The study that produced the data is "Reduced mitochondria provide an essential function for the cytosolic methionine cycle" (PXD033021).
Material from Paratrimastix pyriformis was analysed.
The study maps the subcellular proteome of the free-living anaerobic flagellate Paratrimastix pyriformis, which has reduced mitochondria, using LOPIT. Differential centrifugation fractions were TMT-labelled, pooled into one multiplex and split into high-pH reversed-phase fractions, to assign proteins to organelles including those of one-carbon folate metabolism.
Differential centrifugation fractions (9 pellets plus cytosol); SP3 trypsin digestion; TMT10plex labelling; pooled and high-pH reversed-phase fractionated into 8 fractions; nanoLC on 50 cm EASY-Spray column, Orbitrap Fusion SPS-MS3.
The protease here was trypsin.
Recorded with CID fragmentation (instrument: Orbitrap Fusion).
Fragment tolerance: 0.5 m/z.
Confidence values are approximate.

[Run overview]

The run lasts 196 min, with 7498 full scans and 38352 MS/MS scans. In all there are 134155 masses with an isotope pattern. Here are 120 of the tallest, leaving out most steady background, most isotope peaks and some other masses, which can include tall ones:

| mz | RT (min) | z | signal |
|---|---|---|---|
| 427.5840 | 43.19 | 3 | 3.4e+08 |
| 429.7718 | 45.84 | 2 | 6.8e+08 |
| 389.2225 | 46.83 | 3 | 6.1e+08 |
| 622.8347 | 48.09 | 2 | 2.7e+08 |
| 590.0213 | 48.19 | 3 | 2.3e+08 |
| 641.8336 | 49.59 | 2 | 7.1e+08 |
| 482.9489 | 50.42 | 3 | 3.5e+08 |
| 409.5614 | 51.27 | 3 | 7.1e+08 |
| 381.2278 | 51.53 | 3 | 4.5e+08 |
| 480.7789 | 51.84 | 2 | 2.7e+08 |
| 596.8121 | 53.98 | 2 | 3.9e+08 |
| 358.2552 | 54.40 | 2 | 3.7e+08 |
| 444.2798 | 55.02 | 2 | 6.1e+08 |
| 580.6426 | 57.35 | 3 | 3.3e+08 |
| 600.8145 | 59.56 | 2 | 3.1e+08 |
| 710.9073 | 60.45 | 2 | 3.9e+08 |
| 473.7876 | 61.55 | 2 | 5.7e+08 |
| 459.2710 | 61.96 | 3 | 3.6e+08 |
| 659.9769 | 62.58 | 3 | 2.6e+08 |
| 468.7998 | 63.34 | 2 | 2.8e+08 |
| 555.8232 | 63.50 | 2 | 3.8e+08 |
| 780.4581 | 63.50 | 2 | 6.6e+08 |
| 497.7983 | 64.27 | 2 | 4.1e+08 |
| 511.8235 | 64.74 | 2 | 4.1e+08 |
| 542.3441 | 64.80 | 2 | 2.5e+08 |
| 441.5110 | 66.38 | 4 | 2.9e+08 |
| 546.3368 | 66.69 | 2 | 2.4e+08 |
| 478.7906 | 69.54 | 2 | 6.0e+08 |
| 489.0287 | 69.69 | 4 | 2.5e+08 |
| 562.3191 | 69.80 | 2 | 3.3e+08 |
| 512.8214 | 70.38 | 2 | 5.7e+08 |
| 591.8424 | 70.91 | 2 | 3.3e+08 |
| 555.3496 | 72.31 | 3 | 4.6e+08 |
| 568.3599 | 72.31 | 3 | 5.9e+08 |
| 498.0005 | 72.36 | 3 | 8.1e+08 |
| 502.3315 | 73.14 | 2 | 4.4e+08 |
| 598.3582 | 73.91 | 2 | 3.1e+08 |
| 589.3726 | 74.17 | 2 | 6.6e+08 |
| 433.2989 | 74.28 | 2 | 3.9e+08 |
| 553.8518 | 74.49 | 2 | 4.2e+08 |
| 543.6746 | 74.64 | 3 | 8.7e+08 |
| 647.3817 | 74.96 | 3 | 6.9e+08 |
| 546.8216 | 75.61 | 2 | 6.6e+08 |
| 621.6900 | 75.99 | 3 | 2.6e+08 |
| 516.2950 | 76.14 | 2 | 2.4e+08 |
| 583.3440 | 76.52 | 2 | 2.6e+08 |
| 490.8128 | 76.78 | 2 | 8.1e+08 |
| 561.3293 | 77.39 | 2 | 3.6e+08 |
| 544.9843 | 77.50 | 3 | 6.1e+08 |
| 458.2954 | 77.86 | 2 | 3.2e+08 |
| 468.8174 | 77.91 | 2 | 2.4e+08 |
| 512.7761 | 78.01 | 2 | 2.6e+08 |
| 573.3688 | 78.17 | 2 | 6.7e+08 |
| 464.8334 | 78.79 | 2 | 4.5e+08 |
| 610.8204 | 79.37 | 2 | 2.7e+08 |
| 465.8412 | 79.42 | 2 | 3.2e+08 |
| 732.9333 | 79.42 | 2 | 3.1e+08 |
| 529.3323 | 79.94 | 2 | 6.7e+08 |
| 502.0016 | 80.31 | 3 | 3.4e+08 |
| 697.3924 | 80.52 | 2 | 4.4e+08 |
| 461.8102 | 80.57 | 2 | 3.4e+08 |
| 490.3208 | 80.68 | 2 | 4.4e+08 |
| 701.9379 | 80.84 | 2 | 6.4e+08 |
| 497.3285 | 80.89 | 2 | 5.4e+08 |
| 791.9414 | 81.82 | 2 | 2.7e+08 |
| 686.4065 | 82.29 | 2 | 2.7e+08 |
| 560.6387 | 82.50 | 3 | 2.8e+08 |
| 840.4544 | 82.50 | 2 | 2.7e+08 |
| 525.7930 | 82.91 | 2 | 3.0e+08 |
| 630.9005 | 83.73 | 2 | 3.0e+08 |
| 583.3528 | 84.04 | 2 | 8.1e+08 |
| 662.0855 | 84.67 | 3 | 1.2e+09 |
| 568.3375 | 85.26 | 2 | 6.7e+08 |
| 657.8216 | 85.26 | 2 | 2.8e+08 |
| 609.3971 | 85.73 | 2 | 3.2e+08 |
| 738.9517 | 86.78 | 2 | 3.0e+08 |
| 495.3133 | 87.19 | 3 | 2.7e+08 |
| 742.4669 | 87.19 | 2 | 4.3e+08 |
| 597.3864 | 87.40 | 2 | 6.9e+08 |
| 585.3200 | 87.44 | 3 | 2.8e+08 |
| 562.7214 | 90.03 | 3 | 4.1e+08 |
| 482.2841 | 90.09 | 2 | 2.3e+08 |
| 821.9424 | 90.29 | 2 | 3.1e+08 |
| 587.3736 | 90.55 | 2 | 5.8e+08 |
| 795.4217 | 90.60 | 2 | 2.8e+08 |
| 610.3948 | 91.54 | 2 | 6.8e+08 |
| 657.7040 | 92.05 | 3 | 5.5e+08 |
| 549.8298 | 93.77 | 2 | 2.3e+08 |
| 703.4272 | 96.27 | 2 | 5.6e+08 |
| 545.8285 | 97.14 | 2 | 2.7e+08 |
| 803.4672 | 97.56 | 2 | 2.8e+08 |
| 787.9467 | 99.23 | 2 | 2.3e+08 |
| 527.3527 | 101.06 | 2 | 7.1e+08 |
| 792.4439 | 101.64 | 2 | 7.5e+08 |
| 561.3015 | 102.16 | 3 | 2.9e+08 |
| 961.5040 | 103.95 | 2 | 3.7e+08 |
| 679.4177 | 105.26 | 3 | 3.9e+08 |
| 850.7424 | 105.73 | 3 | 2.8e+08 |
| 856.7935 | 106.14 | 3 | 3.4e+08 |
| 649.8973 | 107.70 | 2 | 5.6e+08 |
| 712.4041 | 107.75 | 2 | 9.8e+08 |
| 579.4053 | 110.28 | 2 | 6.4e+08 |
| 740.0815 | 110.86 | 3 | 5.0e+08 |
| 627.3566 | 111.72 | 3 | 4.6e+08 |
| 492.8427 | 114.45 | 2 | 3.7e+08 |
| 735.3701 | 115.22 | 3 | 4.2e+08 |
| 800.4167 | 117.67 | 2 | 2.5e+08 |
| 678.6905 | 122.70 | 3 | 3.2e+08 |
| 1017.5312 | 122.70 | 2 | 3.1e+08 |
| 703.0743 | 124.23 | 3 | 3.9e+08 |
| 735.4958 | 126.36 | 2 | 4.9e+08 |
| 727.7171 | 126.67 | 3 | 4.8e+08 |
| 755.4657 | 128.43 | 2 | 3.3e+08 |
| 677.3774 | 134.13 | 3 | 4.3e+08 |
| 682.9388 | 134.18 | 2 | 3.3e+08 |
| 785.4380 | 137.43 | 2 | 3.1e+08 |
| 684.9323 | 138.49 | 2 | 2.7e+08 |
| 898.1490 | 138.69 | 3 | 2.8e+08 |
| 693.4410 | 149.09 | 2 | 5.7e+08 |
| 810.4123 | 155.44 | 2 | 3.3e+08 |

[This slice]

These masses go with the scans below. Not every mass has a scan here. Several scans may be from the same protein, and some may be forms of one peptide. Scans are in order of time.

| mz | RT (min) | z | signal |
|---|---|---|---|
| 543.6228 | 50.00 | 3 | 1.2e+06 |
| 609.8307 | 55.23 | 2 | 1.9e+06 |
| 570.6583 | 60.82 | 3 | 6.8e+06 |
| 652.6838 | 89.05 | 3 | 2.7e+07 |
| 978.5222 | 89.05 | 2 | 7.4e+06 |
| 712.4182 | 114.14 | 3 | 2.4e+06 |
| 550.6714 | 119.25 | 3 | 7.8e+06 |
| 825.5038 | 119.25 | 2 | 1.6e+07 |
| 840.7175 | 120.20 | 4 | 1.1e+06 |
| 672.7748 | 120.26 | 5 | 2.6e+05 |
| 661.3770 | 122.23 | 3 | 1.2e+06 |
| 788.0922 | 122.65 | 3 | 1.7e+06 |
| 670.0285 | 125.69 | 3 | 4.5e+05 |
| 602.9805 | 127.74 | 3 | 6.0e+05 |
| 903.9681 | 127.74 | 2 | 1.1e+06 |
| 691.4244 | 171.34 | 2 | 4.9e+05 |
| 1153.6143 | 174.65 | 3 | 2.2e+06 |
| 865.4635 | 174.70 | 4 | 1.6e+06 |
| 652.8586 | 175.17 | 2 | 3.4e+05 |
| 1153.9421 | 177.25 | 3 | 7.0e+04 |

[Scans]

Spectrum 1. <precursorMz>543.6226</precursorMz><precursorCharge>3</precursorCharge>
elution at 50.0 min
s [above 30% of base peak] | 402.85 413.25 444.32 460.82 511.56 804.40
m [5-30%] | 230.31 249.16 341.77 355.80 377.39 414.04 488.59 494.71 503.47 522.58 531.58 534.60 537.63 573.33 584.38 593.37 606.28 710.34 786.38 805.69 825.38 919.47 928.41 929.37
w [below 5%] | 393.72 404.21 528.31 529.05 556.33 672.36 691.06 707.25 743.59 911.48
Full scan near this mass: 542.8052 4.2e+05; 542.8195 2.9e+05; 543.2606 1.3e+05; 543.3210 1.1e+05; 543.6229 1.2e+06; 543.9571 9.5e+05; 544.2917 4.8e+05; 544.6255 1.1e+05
Proposed sequence: (+229.16)-VDEHDPTK(+229.16)TE (confidence 95%)
Protein: Uncharacterized protein (PAPYR_8494, A0ABQ8UAJ0)
What each peak is:
* 249.16 = y2
* 355.80 = b4++
* 393.72 = y5-H2O++
* 402.85 = y5++
* 404.21 = b5-H2O++
* 413.25 = b5++
* 444.32 = b2
* 494.71 = b9+++
* 503.47 = b7-H2O++
* 529.05 = y7++
* 537.63 = precursor-H2O+++
* 573.33 = b3
* 584.38 = y8-H2O++
* 593.37 = y8++
* 606.28 = y3
* 691.06 = b8++
* 707.25 = y4
* 710.34 = b4
* 804.40 = y5
* 825.38 = b5
* 919.47 = y6

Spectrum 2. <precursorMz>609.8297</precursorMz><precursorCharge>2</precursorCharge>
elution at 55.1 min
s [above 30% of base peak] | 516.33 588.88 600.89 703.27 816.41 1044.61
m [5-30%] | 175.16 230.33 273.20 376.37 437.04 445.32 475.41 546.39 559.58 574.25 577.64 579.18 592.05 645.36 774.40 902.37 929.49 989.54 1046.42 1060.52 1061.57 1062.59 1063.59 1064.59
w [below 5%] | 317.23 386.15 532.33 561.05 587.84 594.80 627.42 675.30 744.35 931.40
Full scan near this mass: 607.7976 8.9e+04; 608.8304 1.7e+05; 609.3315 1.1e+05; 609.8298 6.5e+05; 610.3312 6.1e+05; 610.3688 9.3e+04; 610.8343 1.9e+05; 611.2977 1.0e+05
Proposed sequence: (+229.16)-SQEEIIDR (confidence 99%)
Protein: Uncharacterized protein (PAPYR_1090, A0ABQ8UTI0)
What each peak is:
* 175.16 = y1
* 273.20 = y2-NH3
* 317.23 = b1
* 386.15 = y3-NH3
* 445.32 = b2
* 516.33 = y4
* 546.39 = a3
* 574.25 = b3
* 600.89 = precursor-H2O++
* 627.42 = y5-H2O
* 645.36 = y5
* 675.30 = a4
* 703.27 = b4
* 774.40 = y6
* 816.41 = b5
* 902.37 = y7
* 929.49 = b6
* 1044.61 = b7

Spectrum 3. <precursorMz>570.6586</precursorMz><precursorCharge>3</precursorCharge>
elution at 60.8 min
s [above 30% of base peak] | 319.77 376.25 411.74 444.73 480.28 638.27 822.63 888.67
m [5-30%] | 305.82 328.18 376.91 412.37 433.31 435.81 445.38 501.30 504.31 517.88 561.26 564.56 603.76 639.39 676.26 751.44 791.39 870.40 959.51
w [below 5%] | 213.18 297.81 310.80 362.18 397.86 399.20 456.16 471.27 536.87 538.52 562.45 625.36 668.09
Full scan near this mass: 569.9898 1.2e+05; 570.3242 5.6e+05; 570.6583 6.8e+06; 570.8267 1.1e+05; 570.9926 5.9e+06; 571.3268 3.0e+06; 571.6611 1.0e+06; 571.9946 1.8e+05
Proposed sequence: (+229.16)-AVTHIAPDDGAGK(+229.16) (confidence 99%)
Protein: Succinylglutamate desuccinylase / Aspartoacylase family protein (PAPYR_6486, A0ABQ8UKW6)
What each peak is:
* 319.77 = b4++
* 376.25 = y1
* 411.74 = b6++
* 433.31 = y2
* 435.81 = y7-H2O++
* 444.73 = y7++
* 480.28 = y8++
* 501.30 = b3
* 504.31 = y3
* 517.88 = b8++
* 536.87 = y9++
* 561.26 = y4
* 562.45 = y4 isotope
* 603.76 = b10++
* 638.27 = b4
* 668.09 = b12++
* 676.26 = y5
* 751.44 = b5
* 791.39 = y6
* 822.63 = b6
* 870.40 = y7-H2O
* 959.51 = y8

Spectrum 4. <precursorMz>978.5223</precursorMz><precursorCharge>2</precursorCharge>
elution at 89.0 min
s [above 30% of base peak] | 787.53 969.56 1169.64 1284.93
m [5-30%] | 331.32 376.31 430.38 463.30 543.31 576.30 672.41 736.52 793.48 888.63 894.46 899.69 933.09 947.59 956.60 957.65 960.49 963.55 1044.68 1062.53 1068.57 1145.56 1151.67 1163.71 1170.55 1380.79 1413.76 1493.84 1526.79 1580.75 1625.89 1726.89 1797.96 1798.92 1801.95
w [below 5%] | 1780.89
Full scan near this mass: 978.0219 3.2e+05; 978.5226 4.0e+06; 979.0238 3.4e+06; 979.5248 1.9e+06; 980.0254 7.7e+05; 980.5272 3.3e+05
Proposed sequence: (+229.16)-TVLEDTSSTGC(+57.02)LSK(+229.16) (confidence 99%)
Protein: Amino acid abc transporter (PAPYR_7863, A0ABQ8UC25)
What each peak is:
* 331.32 = b1
* 376.31 = y1
* 430.38 = b2
* 463.30 = y2
* 543.31 = b3
* 672.41 = b4
* 736.52 = y4
* 787.53 = b5
* 793.48 = y5
* 888.63 = b6
* 894.46 = y6
* 947.59 = a7
* 963.55 = y7-H2O
* 969.56 = precursor-H2O++
* 1044.68 = b8-H2O
* 1062.53 = b8
* 1068.57 = y8
* 1145.56 = b9-H2O
* 1151.67 = y9-H2O
* 1163.71 = b9
* 1169.64 = y9
* 1170.55 = y9 isotope
* 1284.93 = y10
* 1380.79 = b11
* 1413.76 = y11
* 1493.84 = b12
* 1526.79 = y12
* 1580.75 = b13
* 1625.89 = y13

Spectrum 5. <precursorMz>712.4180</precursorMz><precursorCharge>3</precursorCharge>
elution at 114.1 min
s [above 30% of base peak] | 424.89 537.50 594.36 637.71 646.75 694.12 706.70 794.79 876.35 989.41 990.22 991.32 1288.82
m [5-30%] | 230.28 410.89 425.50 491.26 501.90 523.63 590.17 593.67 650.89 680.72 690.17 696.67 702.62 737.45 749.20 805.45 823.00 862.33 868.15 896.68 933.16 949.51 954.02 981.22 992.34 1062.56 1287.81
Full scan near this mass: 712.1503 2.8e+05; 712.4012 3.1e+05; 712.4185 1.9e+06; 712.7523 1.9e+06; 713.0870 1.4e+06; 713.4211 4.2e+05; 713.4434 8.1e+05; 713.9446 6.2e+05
Proposed sequence: (+229.16)-NFK(+229.16)PGALSLSNYIPR (confidence 99%)
Protein: Uncharacterized protein (PAPYR_8494, A0ABQ8UAJ0)
What each peak is:
* 424.89 = b3++
* 491.26 = b2
* 501.90 = b5++
* 537.50 = b6++
* 594.36 = b7++
* 637.71 = b8++
* 694.12 = b9++
* 706.70 = precursor-H2O+++
* 737.45 = b10++
* 749.20 = y6
* 794.79 = b11++
* 823.00 = y13++
* 862.33 = y7
* 876.35 = b12++
* 896.68 = y14++
* 949.51 = y8
* 981.22 = b14++
* 1062.56 = y9
* 1287.81 = y12

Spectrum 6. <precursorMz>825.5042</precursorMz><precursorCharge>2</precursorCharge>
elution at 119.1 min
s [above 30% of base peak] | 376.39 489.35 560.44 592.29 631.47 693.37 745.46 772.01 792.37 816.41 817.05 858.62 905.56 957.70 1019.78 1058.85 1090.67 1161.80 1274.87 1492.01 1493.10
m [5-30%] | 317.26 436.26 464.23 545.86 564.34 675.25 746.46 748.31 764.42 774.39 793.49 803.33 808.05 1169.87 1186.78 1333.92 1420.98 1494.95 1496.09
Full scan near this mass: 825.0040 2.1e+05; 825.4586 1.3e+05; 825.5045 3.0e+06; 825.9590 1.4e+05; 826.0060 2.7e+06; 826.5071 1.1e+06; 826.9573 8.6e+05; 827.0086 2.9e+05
Proposed sequence: (+229.16)-SFQTVLNAAIK(+229.16) (confidence 99%)
Protein: Amino acid abc transporter (PAPYR_7863, A0ABQ8UC25)
What each peak is:
* 317.26 = b1
* 376.39 = y1
* 436.26 = a2
* 464.23 = b2
* 489.35 = y2
* 560.44 = y3
* 564.34 = a3
* 592.29 = b3
* 631.47 = y4
* 675.25 = b4-H2O
* 693.37 = b4
* 745.46 = y5
* 746.46 = y5 isotope
* 764.42 = a5
* 774.39 = b5-H2O
* 792.37 = b5
* 793.49 = b5 isotope
* 816.41 = precursor-H2O++
* 858.62 = y6
* 905.56 = b6
* 957.70 = y7
* 1019.78 = b7
* 1058.85 = y8
* 1090.67 = b8
* 1161.80 = b9
* 1169.87 = y9-NH3
* 1186.78 = y9
* 1274.87 = b10
* 1333.92 = y10

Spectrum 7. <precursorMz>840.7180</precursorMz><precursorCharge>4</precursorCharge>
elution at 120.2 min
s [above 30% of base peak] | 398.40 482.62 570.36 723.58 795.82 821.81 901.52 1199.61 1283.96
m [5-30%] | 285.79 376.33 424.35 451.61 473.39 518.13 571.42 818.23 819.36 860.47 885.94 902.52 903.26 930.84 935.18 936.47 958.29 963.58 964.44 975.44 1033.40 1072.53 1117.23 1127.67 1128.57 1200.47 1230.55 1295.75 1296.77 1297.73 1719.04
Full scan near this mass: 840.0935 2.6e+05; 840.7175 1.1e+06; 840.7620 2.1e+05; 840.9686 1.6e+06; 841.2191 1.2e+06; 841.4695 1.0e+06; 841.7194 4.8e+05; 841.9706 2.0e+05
Proposed sequence: (+42.01)-MQIEK(+229.16)PEPAPVVQPVPADQAPAPQPPK(+229.16) (confidence 99%)
Protein: Replication factor C subunit 5 (PAPYR_3761, A0ABQ8ULH6)
What each peak is:
* 285.79 = y3++
* 376.33 = y1
* 398.40 = y5++
* 451.61 = b5++
* 473.39 = y2
* 482.62 = y7++
* 518.13 = y8++
* 570.36 = y3
* 571.42 = y3 isotope
* 723.58 = y12++
* 795.82 = b12++
* 821.81 = y14++
* 860.47 = b13++
* 885.94 = y15++
* 901.52 = b5
* 902.52 = b5 isotope
* 935.18 = y16++
* 958.29 = b15++
* 963.58 = y7
* 964.44 = y7 isotope
* 1033.40 = y18++ or b17-H2O++
* 1117.23 = y20++
* 1127.67 = b7
* 1128.57 = b7 isotope
* 1199.61 = b20++
* 1230.55 = y22++
* 1295.75 = b9
* 1296.77 = b9 isotope
* 1719.04 = b13

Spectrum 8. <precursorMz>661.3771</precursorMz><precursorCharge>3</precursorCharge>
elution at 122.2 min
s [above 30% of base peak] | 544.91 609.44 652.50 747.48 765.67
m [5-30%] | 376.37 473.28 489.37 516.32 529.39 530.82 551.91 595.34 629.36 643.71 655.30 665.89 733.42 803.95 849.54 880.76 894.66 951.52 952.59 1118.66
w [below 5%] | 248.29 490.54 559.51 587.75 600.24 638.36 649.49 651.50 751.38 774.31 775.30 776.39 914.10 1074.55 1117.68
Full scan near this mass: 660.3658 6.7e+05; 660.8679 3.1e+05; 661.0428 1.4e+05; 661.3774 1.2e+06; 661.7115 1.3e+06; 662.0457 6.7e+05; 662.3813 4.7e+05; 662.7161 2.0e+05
Proposed sequence: (+229.16)-NFFLEAHELYLK(+229.16) (confidence 99%)
Protein: Trafficking protein particle complex subunit (PAPYR_4276, A0ABQ8UPV2)
What each peak is:
* 376.37 = y1
* 473.28 = b2-H2O
* 489.37 = y2
* 490.54 = y2 isotope
* 516.32 = y6++
* 544.91 = b7++
* 551.91 = y7++
* 609.44 = b8++
* 638.36 = b3
* 652.50 = y3
* 665.89 = b9++
* 733.42 = b4-H2O
* 747.48 = b10++
* 751.38 = b4
* 765.67 = y4
* 803.95 = b11++
* 880.76 = b5
* 894.66 = y5
* 951.52 = b6
* 952.59 = b6 isotope

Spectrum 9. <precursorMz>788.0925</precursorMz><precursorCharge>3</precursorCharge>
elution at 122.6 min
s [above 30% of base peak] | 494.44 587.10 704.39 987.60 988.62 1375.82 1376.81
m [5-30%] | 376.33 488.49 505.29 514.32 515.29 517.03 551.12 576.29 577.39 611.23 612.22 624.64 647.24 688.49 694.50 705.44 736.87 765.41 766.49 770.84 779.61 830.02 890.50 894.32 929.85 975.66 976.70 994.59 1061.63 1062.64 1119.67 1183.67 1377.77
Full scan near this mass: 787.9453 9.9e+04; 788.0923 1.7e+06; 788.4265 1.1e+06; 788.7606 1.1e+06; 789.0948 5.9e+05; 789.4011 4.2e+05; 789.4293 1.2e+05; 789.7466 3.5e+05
Proposed sequence: (+229.16)-PQFYPIGSAGQPWGAAEK(+229.16) (confidence 99%)
Protein: Succinylglutamate desuccinylase / Aspartoacylase family protein (PAPYR_6486, A0ABQ8UKW6)
What each peak is:
* 376.33 = y1
* 494.44 = y7++
* 505.29 = y2
* 517.03 = b7++
* 576.29 = y3
* 577.39 = y3 isotope
* 587.10 = y9++
* 624.64 = b10++
* 647.24 = y4
* 688.49 = b11++
* 694.50 = y12++
* 704.39 = y5
* 705.44 = y5 isotope
* 736.87 = b12++
* 765.41 = b4
* 766.49 = b4 isotope
* 830.02 = b13++
* 890.50 = y6
* 894.32 = b15++
* 929.85 = b16++
* 975.66 = b6
* 976.70 = b6 isotope
* 987.60 = y7
* 988.62 = y7 isotope
* 1119.67 = b8
* 1375.82 = b11
* 1376.81 = b11 isotope

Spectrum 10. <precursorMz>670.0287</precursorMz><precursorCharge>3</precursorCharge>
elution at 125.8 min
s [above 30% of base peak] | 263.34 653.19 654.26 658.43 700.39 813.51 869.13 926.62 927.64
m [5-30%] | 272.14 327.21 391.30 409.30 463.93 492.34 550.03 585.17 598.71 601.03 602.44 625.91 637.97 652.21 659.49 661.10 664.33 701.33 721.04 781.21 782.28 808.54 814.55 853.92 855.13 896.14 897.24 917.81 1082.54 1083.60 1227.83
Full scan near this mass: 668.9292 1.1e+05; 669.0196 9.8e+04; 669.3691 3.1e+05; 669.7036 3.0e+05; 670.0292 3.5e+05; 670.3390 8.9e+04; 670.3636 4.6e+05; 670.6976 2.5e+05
Proposed sequence: (+229.16)-EIIDLIGEN(+0.98)GAPFHPR (confidence 98%)
Protein: YjjI family glycine radical enzyme (PAPYR_3993, A0ABQ8UL40)
What each peak is:
* 272.14 = y2
* 327.21 = y5++
* 391.30 = y7++ or y3-H2O
* 409.30 = y3
* 463.93 = b6++
* 585.17 = b3
* 598.71 = y11++
* 653.19 = y5
* 654.26 = y5 isotope
* 664.33 = precursor-H2O+++
* 700.39 = b4
* 701.33 = b4 isotope
* 781.21 = y7
* 813.51 = b5
* 814.55 = b5 isotope
* 869.13 = b14++
* 917.81 = b15++
* 926.62 = b6
* 927.64 = b6 isotope
* 1082.54 = y10
* 1083.60 = y10 isotope
* 1227.83 = b9

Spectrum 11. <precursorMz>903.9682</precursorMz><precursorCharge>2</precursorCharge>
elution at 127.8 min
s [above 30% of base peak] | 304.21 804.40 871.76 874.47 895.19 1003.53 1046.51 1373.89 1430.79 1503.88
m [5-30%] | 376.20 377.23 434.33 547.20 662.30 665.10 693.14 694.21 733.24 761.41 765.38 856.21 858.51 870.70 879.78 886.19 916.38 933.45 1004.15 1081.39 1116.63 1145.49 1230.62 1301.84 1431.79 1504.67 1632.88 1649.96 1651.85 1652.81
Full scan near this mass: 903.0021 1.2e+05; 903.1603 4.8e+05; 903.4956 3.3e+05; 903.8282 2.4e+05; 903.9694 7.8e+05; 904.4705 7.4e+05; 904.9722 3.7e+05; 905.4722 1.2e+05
Proposed sequence: (+229.16)-FGPMVLELNASDER (confidence 99%)
Protein: Replication factor C subunit 5 (PAPYR_3761, A0ABQ8ULH6)
What each peak is:
* 304.21 = y2
* 377.23 = b1
* 434.33 = b2
* 662.30 = b4
* 761.41 = b5
* 804.40 = y7
* 874.47 = b6
* 895.19 = precursor-H2O++
* 916.38 = y8-NH3
* 933.45 = y8
* 1003.53 = b7
* 1046.51 = y9
* 1116.63 = b8
* 1145.49 = y10
* 1230.62 = b9
* 1301.84 = b10
* 1373.89 = y12
* 1430.79 = y13
* 1431.79 = y13 isotope
* 1503.88 = b12
* 1632.88 = b13

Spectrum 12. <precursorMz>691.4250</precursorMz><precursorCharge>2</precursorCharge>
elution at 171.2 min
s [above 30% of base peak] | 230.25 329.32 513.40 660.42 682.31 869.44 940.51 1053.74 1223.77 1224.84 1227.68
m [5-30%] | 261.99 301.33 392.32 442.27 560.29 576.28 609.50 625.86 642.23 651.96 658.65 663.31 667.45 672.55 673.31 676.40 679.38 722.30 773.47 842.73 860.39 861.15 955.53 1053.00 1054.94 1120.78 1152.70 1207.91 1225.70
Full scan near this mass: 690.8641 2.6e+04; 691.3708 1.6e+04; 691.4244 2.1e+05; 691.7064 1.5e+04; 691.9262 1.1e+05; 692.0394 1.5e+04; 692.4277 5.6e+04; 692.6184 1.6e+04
Proposed sequence: (+229.16)-VLAFLSIFSR (confidence 99%)
Protein: YeeE/YedE family protein (PAPYR_10562, A0ABQ8U5M0)
What each peak is:
* 261.99 = y2
* 301.33 = a1
* 329.32 = b1
* 392.32 = y3-NH3
* 442.27 = b2
* 513.40 = b3
* 609.50 = y5
* 642.23 = b4-H2O
* 660.42 = b4
* 682.31 = precursor-H2O++
* 722.30 = y6
* 773.47 = b5
* 860.39 = b6
* 869.44 = y7
* 940.51 = y8
* 955.53 = b7-H2O
* 1053.74 = y9
* 1120.78 = b8
* 1207.91 = b9

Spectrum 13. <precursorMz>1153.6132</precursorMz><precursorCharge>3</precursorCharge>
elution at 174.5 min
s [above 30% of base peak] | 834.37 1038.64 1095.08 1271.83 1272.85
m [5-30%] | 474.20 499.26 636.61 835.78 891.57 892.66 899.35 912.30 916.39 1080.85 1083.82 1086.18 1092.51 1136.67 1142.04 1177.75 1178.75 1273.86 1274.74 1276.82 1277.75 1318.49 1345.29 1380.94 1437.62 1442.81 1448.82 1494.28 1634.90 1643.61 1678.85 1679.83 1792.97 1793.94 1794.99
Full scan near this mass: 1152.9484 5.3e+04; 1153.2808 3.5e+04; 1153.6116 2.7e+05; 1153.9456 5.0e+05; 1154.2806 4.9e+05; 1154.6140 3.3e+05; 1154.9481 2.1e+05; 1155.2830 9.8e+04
Proposed sequence: (+229.16)-GVIPDGFYVVGDTENPQGLPFQQAIIEAVR (confidence 90%)
Protein: Succinylglutamate desuccinylase / Aspartoacylase family protein (PAPYR_6486, A0ABQ8UKW6)
What each peak is:
* 474.20 = y4
* 499.26 = b3
* 636.61 = y11++
* 834.37 = y15++
* 1092.51 = y20++
* 1142.04 = y21++
* 1177.75 = b9
* 1271.83 = y11
* 1272.85 = y23++
* 1276.82 = b10
* 1448.82 = b12
* 1678.85 = b14
* 1792.97 = b15
* 1793.94 = b15 isotope

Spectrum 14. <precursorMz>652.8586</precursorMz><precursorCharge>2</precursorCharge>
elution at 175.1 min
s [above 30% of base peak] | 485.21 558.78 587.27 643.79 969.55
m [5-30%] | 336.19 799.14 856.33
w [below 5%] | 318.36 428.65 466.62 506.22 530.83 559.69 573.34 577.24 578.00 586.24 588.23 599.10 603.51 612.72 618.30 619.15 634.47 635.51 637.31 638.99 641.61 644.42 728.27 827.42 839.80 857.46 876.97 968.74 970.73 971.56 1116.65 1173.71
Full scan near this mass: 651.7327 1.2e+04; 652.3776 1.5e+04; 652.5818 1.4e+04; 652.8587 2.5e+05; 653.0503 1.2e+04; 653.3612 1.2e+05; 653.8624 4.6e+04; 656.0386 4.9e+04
Proposed sequence: (+229.16)-FTSYAGLFGL (confidence 99%)
Protein: YjjI family glycine radical enzyme (PAPYR_3993, A0ABQ8UL40)
What each peak is:
* 336.19 = y3
* 506.22 = y5
* 577.24 = y6
* 643.79 = precursor-H2O++
* 728.27 = b4
* 856.33 = b6
* 857.46 = b6 isotope
* 969.55 = b7
* 970.73 = b7 isotope
* 1116.65 = b8
* 1173.71 = b9

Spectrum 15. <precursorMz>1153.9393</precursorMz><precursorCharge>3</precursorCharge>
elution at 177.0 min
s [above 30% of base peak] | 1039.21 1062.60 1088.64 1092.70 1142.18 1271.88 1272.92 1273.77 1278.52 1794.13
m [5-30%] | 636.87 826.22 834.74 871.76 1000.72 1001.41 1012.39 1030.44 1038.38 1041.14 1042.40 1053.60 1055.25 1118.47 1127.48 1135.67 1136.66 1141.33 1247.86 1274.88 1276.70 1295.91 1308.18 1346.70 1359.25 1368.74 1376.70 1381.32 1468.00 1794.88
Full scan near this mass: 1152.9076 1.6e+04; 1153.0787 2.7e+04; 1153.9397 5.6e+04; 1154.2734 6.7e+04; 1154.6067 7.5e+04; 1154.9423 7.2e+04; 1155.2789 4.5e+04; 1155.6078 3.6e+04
Proposed sequence: (+229.16)-GVIPDGFYVVGDTENPQGLPFQQ(+0.98)AIIEAVR (confidence 25%); else (+229.16)-GVIPDGFYVVGDTENPQGLPFQ(+0.98)QAIIEAVR (confidence 15%); else (+229.16)-GVIPDGFYVVGDTEN(+0.98)PQGLPFQQAIIEAVR (confidence 5%); else (+229.16)-GVIPDGFYVVGDTENPQ(+0.98)GLPFQQAIIEAVR (confidence 5%)
Protein: Succinylglutamate desuccinylase / Aspartoacylase family protein (PAPYR_6486, A0ABQ8UKW6), if the peptide is right
What each peak is (best match):
* 636.87 = y11++
* 834.74 = y15++
* 1000.72 = b17-H2O++
* 1038.38 = b18++
* 1055.25 = y19-H2O++
* 1092.70 = y20++
* 1142.18 = y21++
* 1271.88 = b22-H2O++
* 1272.92 = y11 or y23++
* 1276.70 = b10
* 1346.70 = y24++
* 1368.74 = y12-NH3

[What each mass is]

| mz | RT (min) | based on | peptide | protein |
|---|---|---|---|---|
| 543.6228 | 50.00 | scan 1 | (+229.16)-VDEHDPTK(+229.16)TE | Uncharacterized protein (A0ABQ8UAJ0) |
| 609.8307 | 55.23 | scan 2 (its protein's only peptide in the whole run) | (+229.16)-SQEEIIDR | Uncharacterized protein (A0ABQ8UTI0) (rests on one peptide) |
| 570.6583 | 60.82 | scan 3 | (+229.16)-AVTHIAPDDGAGK(+229.16) | Succinylglutamate desuccinylase / Aspartoacylase family protein (A0ABQ8UKW6) |
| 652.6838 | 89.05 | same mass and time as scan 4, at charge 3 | (+229.16)-TVLEDTSSTGC(+57.02)LSK(+229.16) | Amino acid abc transporter (A0ABQ8UC25) |
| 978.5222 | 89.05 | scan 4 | (+229.16)-TVLEDTSSTGC(+57.02)LSK(+229.16) | Amino acid abc transporter (A0ABQ8UC25) |
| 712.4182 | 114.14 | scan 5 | (+229.16)-NFK(+229.16)PGALSLSNYIPR | Uncharacterized protein (A0ABQ8UAJ0) |
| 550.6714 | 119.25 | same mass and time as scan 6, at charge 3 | (+229.16)-SFQTVLNAAIK(+229.16) | Amino acid abc transporter (A0ABQ8UC25) |
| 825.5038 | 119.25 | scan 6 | (+229.16)-SFQTVLNAAIK(+229.16) | Amino acid abc transporter (A0ABQ8UC25) |
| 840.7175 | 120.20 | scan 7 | (+42.01)-MQIEK(+229.16)PEPAPVVQPVPADQAPAPQPPK(+229.16) | Replication factor C subunit 5 (A0ABQ8ULH6) |
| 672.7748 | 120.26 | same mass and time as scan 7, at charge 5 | (+42.01)-MQIEK(+229.16)PEPAPVVQPVPADQAPAPQPPK(+229.16) | Replication factor C subunit 5 (A0ABQ8ULH6) |
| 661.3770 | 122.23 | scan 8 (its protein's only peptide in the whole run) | (+229.16)-NFFLEAHELYLK(+229.16) | Trafficking protein particle complex subunit (A0ABQ8UPV2) (rests on one peptide) |
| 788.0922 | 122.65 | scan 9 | (+229.16)-PQFYPIGSAGQPWGAAEK(+229.16) | Succinylglutamate desuccinylase / Aspartoacylase family protein (A0ABQ8UKW6) |
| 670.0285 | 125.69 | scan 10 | (+229.16)-EIIDLIGEN(+0.98)GAPFHPR | YjjI family glycine radical enzyme (A0ABQ8UL40) |
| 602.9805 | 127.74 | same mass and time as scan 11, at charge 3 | (+229.16)-FGPMVLELNASDER | Replication factor C subunit 5 (A0ABQ8ULH6) |
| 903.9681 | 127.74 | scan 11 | (+229.16)-FGPMVLELNASDER | Replication factor C subunit 5 (A0ABQ8ULH6) |
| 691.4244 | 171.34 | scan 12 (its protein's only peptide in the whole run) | (+229.16)-VLAFLSIFSR | YeeE/YedE family protein (A0ABQ8U5M0) (rests on one peptide) |
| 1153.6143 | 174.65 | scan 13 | (+229.16)-GVIPDGFYVVGDTENPQGLPFQQAIIEAVR | Succinylglutamate desuccinylase / Aspartoacylase family protein (A0ABQ8UKW6) |
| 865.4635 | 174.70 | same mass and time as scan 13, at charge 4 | (+229.16)-GVIPDGFYVVGDTENPQGLPFQQAIIEAVR | Succinylglutamate desuccinylase / Aspartoacylase family protein (A0ABQ8UKW6) |
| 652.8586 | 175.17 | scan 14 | (+229.16)-FTSYAGLFGL | YjjI family glycine radical enzyme (A0ABQ8UL40) |
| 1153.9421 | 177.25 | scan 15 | (+229.16)-GVIPDGFYVVGDTENPQGLPFQQ(+0.98)AIIEAVR (only a guess) | Succinylglutamate desuccinylase / Aspartoacylase family protein (A0ABQ8UKW6), if the peptide is right |

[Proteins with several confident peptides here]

- Scans 1 and 5: 2 peptides of Uncharacterized protein (PAPYR_8494, A0ABQ8UAJ0). These scans cover residues 34-48 and 487-496 of its 496 residues.
- Scans 3, 9 and 13: 3 peptides of Succinylglutamate desuccinylase / Aspartoacylase family protein (PAPYR_6486, A0ABQ8UKW6). These scans cover residues 2-19 and 200-242 of its 319 residues. Scan 15 may belong here too.
- Scans 4 and 6: 2 peptides of Amino acid abc transporter (PAPYR_7863, A0ABQ8UC25). These scans cover residues 25-49 of its 351 residues.
- Scans 7 and 11: 2 peptides of Replication factor C subunit 5 (PAPYR_3761, A0ABQ8ULH6). These scans cover residues 1-27 and 106-119 of its 375 residues.
- Scans 10 and 14: 2 peptides of YjjI family glycine radical enzyme (PAPYR_3993, A0ABQ8UL40). These scans cover residues 74-89 and 358-367 of its 560 residues.